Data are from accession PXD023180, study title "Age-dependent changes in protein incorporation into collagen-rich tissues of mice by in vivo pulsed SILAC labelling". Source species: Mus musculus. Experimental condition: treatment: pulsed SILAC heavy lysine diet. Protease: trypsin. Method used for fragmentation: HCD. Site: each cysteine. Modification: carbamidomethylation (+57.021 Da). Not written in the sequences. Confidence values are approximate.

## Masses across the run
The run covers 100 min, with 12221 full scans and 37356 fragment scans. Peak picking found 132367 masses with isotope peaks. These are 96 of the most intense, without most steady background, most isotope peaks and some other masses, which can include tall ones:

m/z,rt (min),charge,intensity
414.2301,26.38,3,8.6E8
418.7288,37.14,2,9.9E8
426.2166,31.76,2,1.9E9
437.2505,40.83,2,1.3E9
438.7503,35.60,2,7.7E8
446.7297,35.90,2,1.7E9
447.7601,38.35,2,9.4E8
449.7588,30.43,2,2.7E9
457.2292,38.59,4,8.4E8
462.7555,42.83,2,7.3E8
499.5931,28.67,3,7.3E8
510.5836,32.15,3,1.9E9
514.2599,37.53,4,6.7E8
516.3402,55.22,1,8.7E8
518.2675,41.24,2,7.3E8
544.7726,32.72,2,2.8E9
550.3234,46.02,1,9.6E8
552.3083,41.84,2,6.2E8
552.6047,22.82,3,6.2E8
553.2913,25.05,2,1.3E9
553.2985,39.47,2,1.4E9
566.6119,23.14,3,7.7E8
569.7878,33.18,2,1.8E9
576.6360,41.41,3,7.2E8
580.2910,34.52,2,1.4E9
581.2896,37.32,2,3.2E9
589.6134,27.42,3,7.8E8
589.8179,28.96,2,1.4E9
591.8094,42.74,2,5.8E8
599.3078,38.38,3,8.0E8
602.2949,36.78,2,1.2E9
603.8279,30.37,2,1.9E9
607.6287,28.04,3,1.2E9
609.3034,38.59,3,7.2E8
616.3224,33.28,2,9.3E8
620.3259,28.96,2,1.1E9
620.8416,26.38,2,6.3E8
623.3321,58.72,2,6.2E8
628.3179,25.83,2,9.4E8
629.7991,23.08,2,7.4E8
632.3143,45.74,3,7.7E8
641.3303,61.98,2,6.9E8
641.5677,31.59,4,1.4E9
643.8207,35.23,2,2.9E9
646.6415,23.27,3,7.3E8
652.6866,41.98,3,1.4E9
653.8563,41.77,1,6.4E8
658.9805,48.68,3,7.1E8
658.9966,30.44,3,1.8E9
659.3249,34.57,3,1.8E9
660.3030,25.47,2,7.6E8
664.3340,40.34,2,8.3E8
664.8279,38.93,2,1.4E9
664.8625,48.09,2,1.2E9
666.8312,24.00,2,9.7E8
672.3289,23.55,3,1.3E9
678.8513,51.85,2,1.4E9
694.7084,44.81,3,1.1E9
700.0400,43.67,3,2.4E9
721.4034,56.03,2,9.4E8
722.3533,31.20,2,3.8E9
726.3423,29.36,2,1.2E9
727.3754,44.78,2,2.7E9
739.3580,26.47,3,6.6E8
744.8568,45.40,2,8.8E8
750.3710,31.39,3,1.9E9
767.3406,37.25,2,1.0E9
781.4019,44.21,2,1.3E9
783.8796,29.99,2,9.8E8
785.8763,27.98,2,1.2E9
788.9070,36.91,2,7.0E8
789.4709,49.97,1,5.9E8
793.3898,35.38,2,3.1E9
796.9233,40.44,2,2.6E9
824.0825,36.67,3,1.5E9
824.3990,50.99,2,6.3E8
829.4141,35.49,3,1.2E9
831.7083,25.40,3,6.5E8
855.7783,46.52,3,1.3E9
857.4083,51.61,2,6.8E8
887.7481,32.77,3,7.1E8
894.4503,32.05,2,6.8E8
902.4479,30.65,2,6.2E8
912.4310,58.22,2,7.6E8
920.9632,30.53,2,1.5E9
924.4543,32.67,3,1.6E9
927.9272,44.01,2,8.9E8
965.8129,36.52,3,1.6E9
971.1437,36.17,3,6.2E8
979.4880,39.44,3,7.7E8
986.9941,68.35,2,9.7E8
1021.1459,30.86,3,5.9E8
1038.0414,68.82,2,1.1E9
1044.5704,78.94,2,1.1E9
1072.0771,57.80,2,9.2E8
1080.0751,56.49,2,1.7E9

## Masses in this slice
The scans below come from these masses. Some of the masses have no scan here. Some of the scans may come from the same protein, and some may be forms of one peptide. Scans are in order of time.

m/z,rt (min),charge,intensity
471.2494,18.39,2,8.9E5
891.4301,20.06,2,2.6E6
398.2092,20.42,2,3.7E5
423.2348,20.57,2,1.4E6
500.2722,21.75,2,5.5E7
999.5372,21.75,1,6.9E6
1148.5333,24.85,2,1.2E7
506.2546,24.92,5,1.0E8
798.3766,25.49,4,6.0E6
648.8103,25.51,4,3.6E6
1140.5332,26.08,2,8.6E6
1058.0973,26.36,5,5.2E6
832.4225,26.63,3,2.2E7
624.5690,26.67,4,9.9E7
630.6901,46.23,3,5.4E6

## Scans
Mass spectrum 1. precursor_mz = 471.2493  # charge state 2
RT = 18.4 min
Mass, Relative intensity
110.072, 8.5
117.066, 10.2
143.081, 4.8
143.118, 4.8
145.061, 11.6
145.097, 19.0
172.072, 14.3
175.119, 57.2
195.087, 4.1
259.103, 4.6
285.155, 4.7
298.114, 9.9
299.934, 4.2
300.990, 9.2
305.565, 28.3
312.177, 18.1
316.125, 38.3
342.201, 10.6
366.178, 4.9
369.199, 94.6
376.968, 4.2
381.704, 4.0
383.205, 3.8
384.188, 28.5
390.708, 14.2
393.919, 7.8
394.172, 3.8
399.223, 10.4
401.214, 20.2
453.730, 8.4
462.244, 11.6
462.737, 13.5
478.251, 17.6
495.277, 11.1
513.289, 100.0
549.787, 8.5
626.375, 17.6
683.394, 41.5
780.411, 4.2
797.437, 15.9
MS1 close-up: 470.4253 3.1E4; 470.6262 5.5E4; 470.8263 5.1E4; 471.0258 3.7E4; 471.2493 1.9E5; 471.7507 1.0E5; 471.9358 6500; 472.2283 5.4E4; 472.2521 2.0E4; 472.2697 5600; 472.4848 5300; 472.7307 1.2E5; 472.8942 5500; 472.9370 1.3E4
First choice: no confident match

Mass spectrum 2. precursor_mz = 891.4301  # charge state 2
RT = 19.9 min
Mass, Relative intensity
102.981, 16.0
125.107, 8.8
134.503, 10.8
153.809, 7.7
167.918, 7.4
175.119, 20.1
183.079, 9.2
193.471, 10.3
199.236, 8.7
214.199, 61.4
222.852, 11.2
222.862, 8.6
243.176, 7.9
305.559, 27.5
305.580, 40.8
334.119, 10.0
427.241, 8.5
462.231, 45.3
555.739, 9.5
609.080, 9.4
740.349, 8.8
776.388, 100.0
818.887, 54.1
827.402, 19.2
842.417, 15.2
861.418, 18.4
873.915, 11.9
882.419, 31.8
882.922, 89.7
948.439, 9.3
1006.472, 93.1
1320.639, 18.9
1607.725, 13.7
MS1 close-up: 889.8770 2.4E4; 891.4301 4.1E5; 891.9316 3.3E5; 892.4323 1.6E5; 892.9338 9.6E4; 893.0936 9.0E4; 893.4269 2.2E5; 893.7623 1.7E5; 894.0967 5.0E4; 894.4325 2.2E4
First choice: GAP[Oxidation]GPQGPRGDKGETGER
Confidence: 0.30
Source protein: Collagen alpha-1(III) chain (Col3a1, P08121), if the peptide is right
Annotated peaks: 175.12 -> y1; 462.23 -> y4; 776.39 -> y7; 948.44 -> y9; 827.40 -> y16 2+; 1006.47 -> b11; 1320.64 -> b14; 818.89 -> y16-NH3 2+; 882.42 -> parent-H2O 2+; 882.92 -> parent-NH3 2+

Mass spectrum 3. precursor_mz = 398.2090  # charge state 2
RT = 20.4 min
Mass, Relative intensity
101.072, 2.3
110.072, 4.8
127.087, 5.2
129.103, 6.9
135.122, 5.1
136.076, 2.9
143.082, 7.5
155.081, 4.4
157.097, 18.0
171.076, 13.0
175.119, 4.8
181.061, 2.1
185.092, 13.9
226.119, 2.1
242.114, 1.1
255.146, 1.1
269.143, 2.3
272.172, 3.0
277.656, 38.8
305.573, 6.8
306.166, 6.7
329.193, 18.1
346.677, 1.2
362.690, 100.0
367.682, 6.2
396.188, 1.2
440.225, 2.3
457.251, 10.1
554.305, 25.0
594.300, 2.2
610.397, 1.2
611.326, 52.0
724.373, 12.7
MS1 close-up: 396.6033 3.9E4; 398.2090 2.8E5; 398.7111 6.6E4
First choice: AP[Oxidation]GPQGPR
Confidence: 0.90
Source protein: Collagen alpha-1(III) chain (Col3a1, P08121)
Annotated peaks: 175.12 -> y1; 272.17 -> y2; 329.19 -> y3; 457.25 -> y4; 554.31 -> y5; 277.66 -> y5 2+; 611.33 -> y6; 306.17 -> y6 2+; 724.37 -> y7; 362.69 -> y7 2+; 185.09 -> b2; 242.11 -> b3; 255.15 -> y2-NH3; 440.23 -> y4-NH3; 269.14 -> y5-NH3 2+; 594.30 -> y6-NH3; 157.10 -> a2; 127.09 -> int(GP-CO); 143.08 -> int(P[Oxidation]G-CO); 155.08 -> int(GP); 171.08 -> int(P[Oxidation]G); 226.12 -> int(PQ); 396.19 -> int(P[Oxidation]GPQ); 101.07 -> Imm-Q

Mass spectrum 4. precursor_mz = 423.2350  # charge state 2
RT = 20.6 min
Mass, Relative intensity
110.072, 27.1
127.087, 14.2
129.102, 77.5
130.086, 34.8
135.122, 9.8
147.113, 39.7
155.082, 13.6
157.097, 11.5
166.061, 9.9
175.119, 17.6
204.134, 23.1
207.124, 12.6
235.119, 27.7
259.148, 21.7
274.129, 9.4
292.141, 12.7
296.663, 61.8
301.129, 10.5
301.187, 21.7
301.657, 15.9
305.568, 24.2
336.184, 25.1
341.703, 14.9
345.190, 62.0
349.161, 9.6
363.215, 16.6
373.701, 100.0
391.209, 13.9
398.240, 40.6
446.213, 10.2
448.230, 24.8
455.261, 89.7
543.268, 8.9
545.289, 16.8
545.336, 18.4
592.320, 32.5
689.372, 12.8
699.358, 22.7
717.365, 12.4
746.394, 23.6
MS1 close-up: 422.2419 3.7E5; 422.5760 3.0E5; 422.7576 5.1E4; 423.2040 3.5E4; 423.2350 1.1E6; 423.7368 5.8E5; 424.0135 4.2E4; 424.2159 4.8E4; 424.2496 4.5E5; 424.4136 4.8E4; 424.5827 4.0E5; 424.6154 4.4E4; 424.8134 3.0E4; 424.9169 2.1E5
First choice: VGPHGPPGK
Confidence: 0.99
Source protein: Collagen alpha-1(III) chain (Col3a1, P08121)
Annotated peaks: 147.11 -> y1; 204.13 -> y2; 301.19 -> y3; 398.24 -> y4; 455.26 -> y5; 592.32 -> y6; 296.66 -> y6 2+; 689.37 -> y7; 345.19 -> y7 2+; 746.39 -> y8; 373.70 -> y8 2+; 157.10 -> b2; 391.21 -> b4; 448.23 -> b5; 699.36 -> b8; 130.09 -> y1-NH3; 129.10 -> a2; 363.22 -> a4; 127.09 -> int(GP-CO); 155.08 -> int(GP); 207.12 -> int(PH-CO); 235.12 -> int(PH); 292.14 -> int(GPH); 349.16 -> int(GPHG); 543.27 -> int(PHGPPG); 110.07 -> Imm-H

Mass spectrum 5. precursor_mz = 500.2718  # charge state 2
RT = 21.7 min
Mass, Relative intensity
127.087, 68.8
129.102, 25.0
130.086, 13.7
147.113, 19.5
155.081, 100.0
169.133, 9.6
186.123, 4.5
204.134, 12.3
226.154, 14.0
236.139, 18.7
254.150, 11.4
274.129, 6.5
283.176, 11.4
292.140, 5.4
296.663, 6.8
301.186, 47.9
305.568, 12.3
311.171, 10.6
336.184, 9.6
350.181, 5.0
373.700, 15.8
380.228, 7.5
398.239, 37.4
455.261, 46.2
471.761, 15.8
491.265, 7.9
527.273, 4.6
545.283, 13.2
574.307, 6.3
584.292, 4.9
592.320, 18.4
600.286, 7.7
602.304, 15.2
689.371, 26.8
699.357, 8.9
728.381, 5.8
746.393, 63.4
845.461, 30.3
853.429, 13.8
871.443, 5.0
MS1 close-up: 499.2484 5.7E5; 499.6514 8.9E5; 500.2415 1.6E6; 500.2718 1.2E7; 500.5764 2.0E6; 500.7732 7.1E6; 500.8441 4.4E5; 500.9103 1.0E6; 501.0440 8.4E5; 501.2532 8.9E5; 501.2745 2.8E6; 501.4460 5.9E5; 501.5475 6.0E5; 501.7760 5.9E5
Relative to scan 4, this peptide measures about 154.07 Da heavier. The peaks in common include scan 4's y3, y4, y5, y6, y6 2+, y7, y8 and y8 2+. Shifted by that mass: scan 4's b2 to 311.17 (b4 here), b4 to 545.28 (b6 here), b5 to 602.30 (b7 here), b8 to 853.43 (b10 here).
First choice: GPVGPHGPPGK
Confidence: 0.99
Source protein: Collagen alpha-1(III) chain (Col3a1, P08121)
Annotated peaks: 147.11 -> y1; 204.13 -> y2; 301.19 -> y3; 398.24 -> y4; 455.26 -> y5; 592.32 -> y6; 296.66 -> y6 2+; 689.37 -> y7; 746.39 -> y8; 373.70 -> y8 2+; 845.46 -> y9; 471.76 -> y10 2+; 155.08 -> b2; 254.15 -> b3; 311.17 -> b4; 545.28 -> b6; 602.30 -> b7; 699.36 -> b8; 350.18 -> b8 2+; 853.43 -> b10; 129.10 -> y1-H2O; 130.09 -> y1-NH3; 186.12 -> y2-H2O; 283.18 -> y3-H2O; 380.23 -> y4-H2O; 236.14 -> b3-H2O; 527.27 -> b6-H2O; 584.29 -> b7-H2O; 127.09 -> a2; 226.15 -> a3; 574.31 -> a7; 491.27 -> parent-H2O 2+; 292.14 -> int(GPH)

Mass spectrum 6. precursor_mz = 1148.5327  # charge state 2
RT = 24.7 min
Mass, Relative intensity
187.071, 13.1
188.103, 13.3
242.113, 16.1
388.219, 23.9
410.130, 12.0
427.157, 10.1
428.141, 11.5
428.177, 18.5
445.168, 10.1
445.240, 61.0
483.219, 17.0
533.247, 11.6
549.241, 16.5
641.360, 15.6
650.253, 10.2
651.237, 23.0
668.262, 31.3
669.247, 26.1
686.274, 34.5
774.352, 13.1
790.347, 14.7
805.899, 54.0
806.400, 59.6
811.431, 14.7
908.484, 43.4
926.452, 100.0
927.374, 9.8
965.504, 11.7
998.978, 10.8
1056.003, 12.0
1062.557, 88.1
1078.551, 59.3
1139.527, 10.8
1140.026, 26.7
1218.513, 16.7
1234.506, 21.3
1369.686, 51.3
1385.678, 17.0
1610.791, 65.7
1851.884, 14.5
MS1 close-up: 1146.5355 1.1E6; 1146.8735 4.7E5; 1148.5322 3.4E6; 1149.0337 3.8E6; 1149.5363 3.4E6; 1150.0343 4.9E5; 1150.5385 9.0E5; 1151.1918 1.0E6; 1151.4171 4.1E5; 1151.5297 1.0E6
First choice: GENGSP[Oxidation]GAP[Oxidation]GAP[Oxidation]GHPGPP[Oxidation]GPVGPSGK
Confidence: 0.20
Runners-up: GENGSP[Oxidation]GAP[Oxidation]GAPGHP[Oxidation]GPP[Oxidation]GPVGPSGK, probability 0.20
Source protein: Collagen alpha-1(III) chain (Col3a1, P08121), if the peptide is right
Annotated peaks under the best match: 388.22 -> y4; 445.24 -> y5; 641.36 -> y7; 811.43 -> y9; 908.48 -> y10; 965.50 -> y11; 1062.56 -> y12; 1369.69 -> y15; 1610.79 -> y18; 805.90 -> y18 2+; 1851.88 -> y21; 926.45 -> y21 2+; 187.07 -> b2; 445.17 -> b5; 686.27 -> b8; 927.37 -> b11; 1234.51 -> b14; 427.16 -> b5-H2O; 428.14 -> b5-NH3; 668.26 -> b8-H2O; 669.25 -> b8-NH3; 1139.53 -> parent-H2O 2+; 1140.03 -> parent-NH3 2+; 242.11 -> int(P[Oxidation]GA); 483.22 -> int(P[Oxidation]GAP[Oxidation]GA); 549.24 -> int(P[Oxidation]GAP[Oxidation]GH); 806.40 -> y18 2+ M+1

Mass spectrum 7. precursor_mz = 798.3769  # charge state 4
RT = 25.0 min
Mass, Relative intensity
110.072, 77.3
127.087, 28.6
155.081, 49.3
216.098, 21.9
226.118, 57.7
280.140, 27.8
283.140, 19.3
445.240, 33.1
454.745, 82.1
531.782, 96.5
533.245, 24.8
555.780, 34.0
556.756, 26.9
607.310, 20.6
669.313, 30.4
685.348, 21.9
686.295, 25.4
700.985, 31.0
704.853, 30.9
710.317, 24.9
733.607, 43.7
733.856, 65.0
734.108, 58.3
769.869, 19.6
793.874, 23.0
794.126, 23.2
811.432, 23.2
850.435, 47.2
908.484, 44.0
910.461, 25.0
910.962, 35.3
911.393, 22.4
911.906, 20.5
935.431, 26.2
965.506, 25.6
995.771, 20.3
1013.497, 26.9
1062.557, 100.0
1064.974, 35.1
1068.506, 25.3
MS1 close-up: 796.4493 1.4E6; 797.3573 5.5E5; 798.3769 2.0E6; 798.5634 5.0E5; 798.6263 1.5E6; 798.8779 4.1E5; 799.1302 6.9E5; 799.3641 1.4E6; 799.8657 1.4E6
First choice: DGSPGGKGDRGENGSPGAPGAP[Oxidation]GHPGPP[Oxidation]GPVGPSGK
Confidence: 0.35
Source protein: Collagen alpha-1(III) chain (Col3a1, P08121), if the peptide is right
Annotated peaks: 445.24 -> y5; 811.43 -> y9; 908.48 -> y10; 454.75 -> y10 2+; 965.51 -> y11; 1062.56 -> y12; 531.78 -> y12 2+; 685.35 -> y15 2+; 910.46 -> y21 2+; 607.31 -> y21 3+; 733.61 -> y33 4+; 686.30 -> b15 2+; 1064.97 -> b24 2+; 710.32 -> b24 3+; 793.87 -> parent-H2O 4+; 794.13 -> parent-NH3 4+; 127.09 -> int(PG-CO); 155.08 -> int(PG); 226.12 -> int(PGA); 283.14 -> int(GAPG); 533.25 -> int(PGAP[Oxidation]GH); 110.07 -> Imm-H; 733.86 -> y33 4+ M+1; 734.11 -> y33 4+ M+2; 910.96 -> y21 2+ M+1

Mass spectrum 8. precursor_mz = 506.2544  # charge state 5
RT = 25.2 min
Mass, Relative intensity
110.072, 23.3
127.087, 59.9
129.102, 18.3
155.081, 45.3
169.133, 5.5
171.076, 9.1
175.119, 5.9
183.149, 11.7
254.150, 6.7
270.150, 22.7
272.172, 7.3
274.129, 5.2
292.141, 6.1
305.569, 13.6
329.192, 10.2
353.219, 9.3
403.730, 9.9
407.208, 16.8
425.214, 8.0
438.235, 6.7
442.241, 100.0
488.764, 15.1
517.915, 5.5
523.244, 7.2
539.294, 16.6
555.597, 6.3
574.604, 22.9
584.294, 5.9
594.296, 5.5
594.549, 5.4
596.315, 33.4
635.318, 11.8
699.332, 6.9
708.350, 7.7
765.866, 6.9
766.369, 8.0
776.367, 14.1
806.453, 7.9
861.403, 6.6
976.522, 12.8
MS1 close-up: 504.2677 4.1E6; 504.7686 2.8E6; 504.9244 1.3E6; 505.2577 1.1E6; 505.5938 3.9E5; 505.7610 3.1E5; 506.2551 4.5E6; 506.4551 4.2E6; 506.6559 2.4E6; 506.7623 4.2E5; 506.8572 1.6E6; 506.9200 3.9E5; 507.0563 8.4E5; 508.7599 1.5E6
First choice: GPVGPHGPP[Oxidation]GKDGTSGHP[Oxidation]GPIGPP[Oxidation]GPR
Confidence: 0.70
Source protein: Collagen alpha-1(III) chain (Col3a1, P08121), if the peptide is right
Annotated peaks: 175.12 -> y1; 272.17 -> y2; 329.19 -> y3; 442.24 -> y4; 539.29 -> y5; 270.15 -> y5 2+; 596.32 -> y6; 806.45 -> y8; 403.73 -> y8 2+; 976.52 -> y10; 488.76 -> y10 2+; 708.35 -> y15 2+; 765.87 -> y16 2+; 155.08 -> b2; 254.15 -> b3; 776.37 -> b17 2+; 517.92 -> b17 3+; 555.60 -> b18 3+; 861.40 -> b19 2+; 574.60 -> b19 3+; 425.21 -> y4-NH3; 584.29 -> b7-H2O; 699.33 -> b16-NH3 2+; 127.09 -> a2; 171.08 -> int(P[Oxidation]G); 292.14 -> int(GPH); 438.24 -> int(P[Oxidation]GPIG); 110.07 -> Imm-H; 766.37 -> y16 2+ M+1

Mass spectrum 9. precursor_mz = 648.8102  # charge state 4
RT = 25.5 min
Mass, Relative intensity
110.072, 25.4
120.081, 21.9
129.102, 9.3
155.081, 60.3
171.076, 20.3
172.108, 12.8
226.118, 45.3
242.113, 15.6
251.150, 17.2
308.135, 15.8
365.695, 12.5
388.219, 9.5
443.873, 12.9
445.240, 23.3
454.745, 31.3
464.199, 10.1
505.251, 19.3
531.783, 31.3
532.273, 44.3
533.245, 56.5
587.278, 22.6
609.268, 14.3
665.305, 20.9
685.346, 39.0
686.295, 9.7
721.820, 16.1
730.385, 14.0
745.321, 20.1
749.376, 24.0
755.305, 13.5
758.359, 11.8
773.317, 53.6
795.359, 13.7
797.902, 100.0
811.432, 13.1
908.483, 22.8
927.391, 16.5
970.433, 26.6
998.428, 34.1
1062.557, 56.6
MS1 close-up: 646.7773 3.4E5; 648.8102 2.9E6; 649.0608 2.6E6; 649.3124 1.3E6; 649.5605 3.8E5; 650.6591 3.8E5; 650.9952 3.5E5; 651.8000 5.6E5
First choice: GDRGENGSPGAPGAP[Oxidation]GHPGPP[Oxidation]GPVGPSGK
Confidence: 0.35
Source protein: Collagen alpha-1(III) chain (Col3a1, P08121), if the peptide is right
Annotated peaks: 388.22 -> y4; 445.24 -> y5; 811.43 -> y9; 908.48 -> y10; 454.75 -> y10 2+; 1062.56 -> y12; 531.78 -> y12 2+; 685.35 -> y15 2+; 749.38 -> y17 2+; 797.90 -> y18 2+; 532.27 -> y18 3+; 773.32 -> b8; 927.39 -> b10; 464.20 -> b10 2+; 998.43 -> b11; 129.10 -> y1-H2O; 755.31 -> b8-H2O; 745.32 -> a8; 970.43 -> a11; 155.08 -> int(PG); 171.08 -> int(P[Oxidation]G); 226.12 -> int(PGA); 242.11 -> int(GSP); 308.14 -> int(P[Oxidation]GH); 533.25 -> int(PGAP[Oxidation]GH); 110.07 -> Imm-H

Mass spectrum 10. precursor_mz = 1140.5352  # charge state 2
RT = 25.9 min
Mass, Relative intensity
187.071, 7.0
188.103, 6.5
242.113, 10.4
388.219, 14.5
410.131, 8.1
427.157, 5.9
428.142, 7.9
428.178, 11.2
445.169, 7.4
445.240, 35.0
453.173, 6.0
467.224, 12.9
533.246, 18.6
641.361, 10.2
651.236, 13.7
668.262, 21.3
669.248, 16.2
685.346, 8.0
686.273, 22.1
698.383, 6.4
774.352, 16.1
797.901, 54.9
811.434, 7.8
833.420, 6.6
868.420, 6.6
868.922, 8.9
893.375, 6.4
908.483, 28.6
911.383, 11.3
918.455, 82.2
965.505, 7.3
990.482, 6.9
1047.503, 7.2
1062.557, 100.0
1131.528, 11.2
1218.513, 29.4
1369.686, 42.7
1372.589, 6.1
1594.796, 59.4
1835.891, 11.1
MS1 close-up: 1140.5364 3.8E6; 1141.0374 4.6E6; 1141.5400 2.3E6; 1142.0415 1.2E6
First choice: GENGSP[Oxidation]GAPGAP[Oxidation]GHPGPP[Oxidation]GPVGPSGK
Confidence: 0.70
Source protein: Collagen alpha-1(III) chain (Col3a1, P08121), if the peptide is right
Annotated peaks: 388.22 -> y4; 445.24 -> y5; 641.36 -> y7; 698.38 -> y8; 811.43 -> y9; 908.48 -> y10; 965.51 -> y11; 1062.56 -> y12; 1369.69 -> y15; 685.35 -> y15 2+; 1594.80 -> y18; 797.90 -> y18 2+; 833.42 -> y19 2+; 1835.89 -> y21; 918.46 -> y21 2+; 990.48 -> y23 2+; 1047.50 -> y24 2+; 187.07 -> b2; 445.17 -> b5; 686.27 -> b8; 911.38 -> b11; 1218.51 -> b14; 1372.59 -> b16; 427.16 -> b5-H2O; 428.14 -> b5-NH3; 668.26 -> b8-H2O; 669.25 -> b8-NH3; 893.38 -> b11-H2O; 1131.53 -> parent-H2O 2+; 242.11 -> int(P[Oxidation]GA); 467.22 -> int(P[Oxidation]GAPGA); 533.25 -> int(PGAP[Oxidation]GH)

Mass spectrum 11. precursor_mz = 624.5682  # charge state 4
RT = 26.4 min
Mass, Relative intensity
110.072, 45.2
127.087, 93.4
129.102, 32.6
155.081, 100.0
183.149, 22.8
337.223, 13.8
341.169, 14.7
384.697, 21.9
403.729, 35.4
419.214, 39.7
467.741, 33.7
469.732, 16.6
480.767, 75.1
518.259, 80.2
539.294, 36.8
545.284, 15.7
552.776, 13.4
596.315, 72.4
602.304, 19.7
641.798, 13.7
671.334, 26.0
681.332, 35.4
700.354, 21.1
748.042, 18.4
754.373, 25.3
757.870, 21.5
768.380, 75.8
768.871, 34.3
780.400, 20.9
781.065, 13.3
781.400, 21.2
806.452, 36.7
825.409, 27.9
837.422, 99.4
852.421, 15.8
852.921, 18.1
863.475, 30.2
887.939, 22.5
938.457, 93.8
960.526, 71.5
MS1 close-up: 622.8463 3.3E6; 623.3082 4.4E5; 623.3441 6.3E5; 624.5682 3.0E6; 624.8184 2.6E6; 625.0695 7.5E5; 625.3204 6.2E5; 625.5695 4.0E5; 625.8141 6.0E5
First choice: GPVGPHGPPGKDGTSGHPGPIGPP[Oxidation]GPR
Confidence: 0.35
Source protein: Collagen alpha-1(III) chain (Col3a1, P08121), if the peptide is right
Annotated peaks: 539.29 -> y5; 596.32 -> y6; 806.45 -> y8; 403.73 -> y8 2+; 863.48 -> y9; 960.53 -> y10; 480.77 -> y10 2+; 700.35 -> y15 2+; 757.87 -> y16 2+; 748.04 -> y24 3+; 781.07 -> y25 3+; 155.08 -> b2; 545.28 -> b6; 602.30 -> b7; 671.33 -> b15 2+; 127.09 -> a2; 110.07 -> Imm-H; 781.40 -> y25 3+ M+1

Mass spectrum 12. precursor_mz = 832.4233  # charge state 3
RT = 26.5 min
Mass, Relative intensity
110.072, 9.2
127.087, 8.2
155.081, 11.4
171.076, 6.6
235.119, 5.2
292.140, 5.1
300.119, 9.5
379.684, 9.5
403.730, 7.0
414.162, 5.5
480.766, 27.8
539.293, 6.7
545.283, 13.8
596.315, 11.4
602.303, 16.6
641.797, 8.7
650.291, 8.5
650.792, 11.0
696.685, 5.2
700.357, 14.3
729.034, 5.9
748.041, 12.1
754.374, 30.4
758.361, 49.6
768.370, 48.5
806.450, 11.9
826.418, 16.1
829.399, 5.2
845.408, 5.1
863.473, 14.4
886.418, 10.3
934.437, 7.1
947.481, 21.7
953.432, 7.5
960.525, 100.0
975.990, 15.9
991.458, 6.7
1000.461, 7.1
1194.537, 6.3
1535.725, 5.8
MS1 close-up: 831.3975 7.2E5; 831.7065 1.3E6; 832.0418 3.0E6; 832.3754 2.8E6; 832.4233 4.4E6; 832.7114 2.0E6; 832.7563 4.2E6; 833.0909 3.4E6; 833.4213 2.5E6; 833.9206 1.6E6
First choice: GPVGPHGPPGKDGTSGHPGPIGPP[Oxidation]GPR
Confidence: 0.35
Source protein: Collagen alpha-1(III) chain (Col3a1, P08121), if the peptide is right
Annotated peaks: 539.29 -> y5; 596.32 -> y6; 806.45 -> y8; 403.73 -> y8 2+; 863.47 -> y9; 960.53 -> y10; 480.77 -> y10 2+; 700.36 -> y15 2+; 947.48 -> y20 2+; 975.99 -> y21 2+; 748.04 -> y24 3+; 155.08 -> b2; 545.28 -> b6; 602.30 -> b7; 1535.73 -> b17; 768.37 -> b17 2+; 845.41 -> b19 2+; 127.09 -> a2; 826.42 -> parent-H2O 3+; 171.08 -> int(P[Oxidation]G); 235.12 -> int(PH); 292.14 -> int(GPH); 110.07 -> Imm-H

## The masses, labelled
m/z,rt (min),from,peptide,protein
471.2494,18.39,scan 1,not assigned,-
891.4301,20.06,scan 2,GAP[Oxidation]GPQGPRGDKGETGER (only a guess),"Col3a1, if the peptide is right"
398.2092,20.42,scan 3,AP[Oxidation]GPQGPR,Col3a1
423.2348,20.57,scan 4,VGPHGPPGK,Col3a1
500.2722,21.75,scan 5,GPVGPHGPPGK,Col3a1
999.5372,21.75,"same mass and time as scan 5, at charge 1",GPVGPHGPPGK,Col3a1
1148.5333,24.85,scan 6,GENGSP[Oxidation]GAP[Oxidation]GAP[Oxidation]GHPGPP[Oxidation]GPVGPSGK (only a guess),"Col3a1, if the peptide is right"
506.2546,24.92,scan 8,GPVGPHGPP[Oxidation]GKDGTSGHP[Oxidation]GPIGPP[Oxidation]GPR (uncertain),"Col3a1, if the peptide is right"
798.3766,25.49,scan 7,DGSPGGKGDRGENGSPGAPGAP[Oxidation]GHPGPP[Oxidation]GPVGPSGK (only a guess),"Col3a1, if the peptide is right"
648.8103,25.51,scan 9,GDRGENGSPGAPGAP[Oxidation]GHPGPP[Oxidation]GPVGPSGK (only a guess),"Col3a1, if the peptide is right"
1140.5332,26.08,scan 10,GENGSP[Oxidation]GAPGAP[Oxidation]GHPGPP[Oxidation]GPVGPSGK (uncertain),"Col3a1, if the peptide is right"
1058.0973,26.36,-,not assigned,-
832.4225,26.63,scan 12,GPVGPHGPPGKDGTSGHPGPIGPP[Oxidation]GPR (only a guess),"Col3a1, if the peptide is right"
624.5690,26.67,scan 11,GPVGPHGPPGKDGTSGHPGPIGPP[Oxidation]GPR (only a guess),"Col3a1, if the peptide is right"
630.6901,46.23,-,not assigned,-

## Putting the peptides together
- Scans 3, 4 and 5: 3 peptides of Collagen alpha-1(III) chain (Col3a1, P08121). These scans cover residues 1083-1090 and 1139-1149 of its 1464 residues. Scans 2, 6, 7, 8, 9, 10, 11 and 12 may belong here too.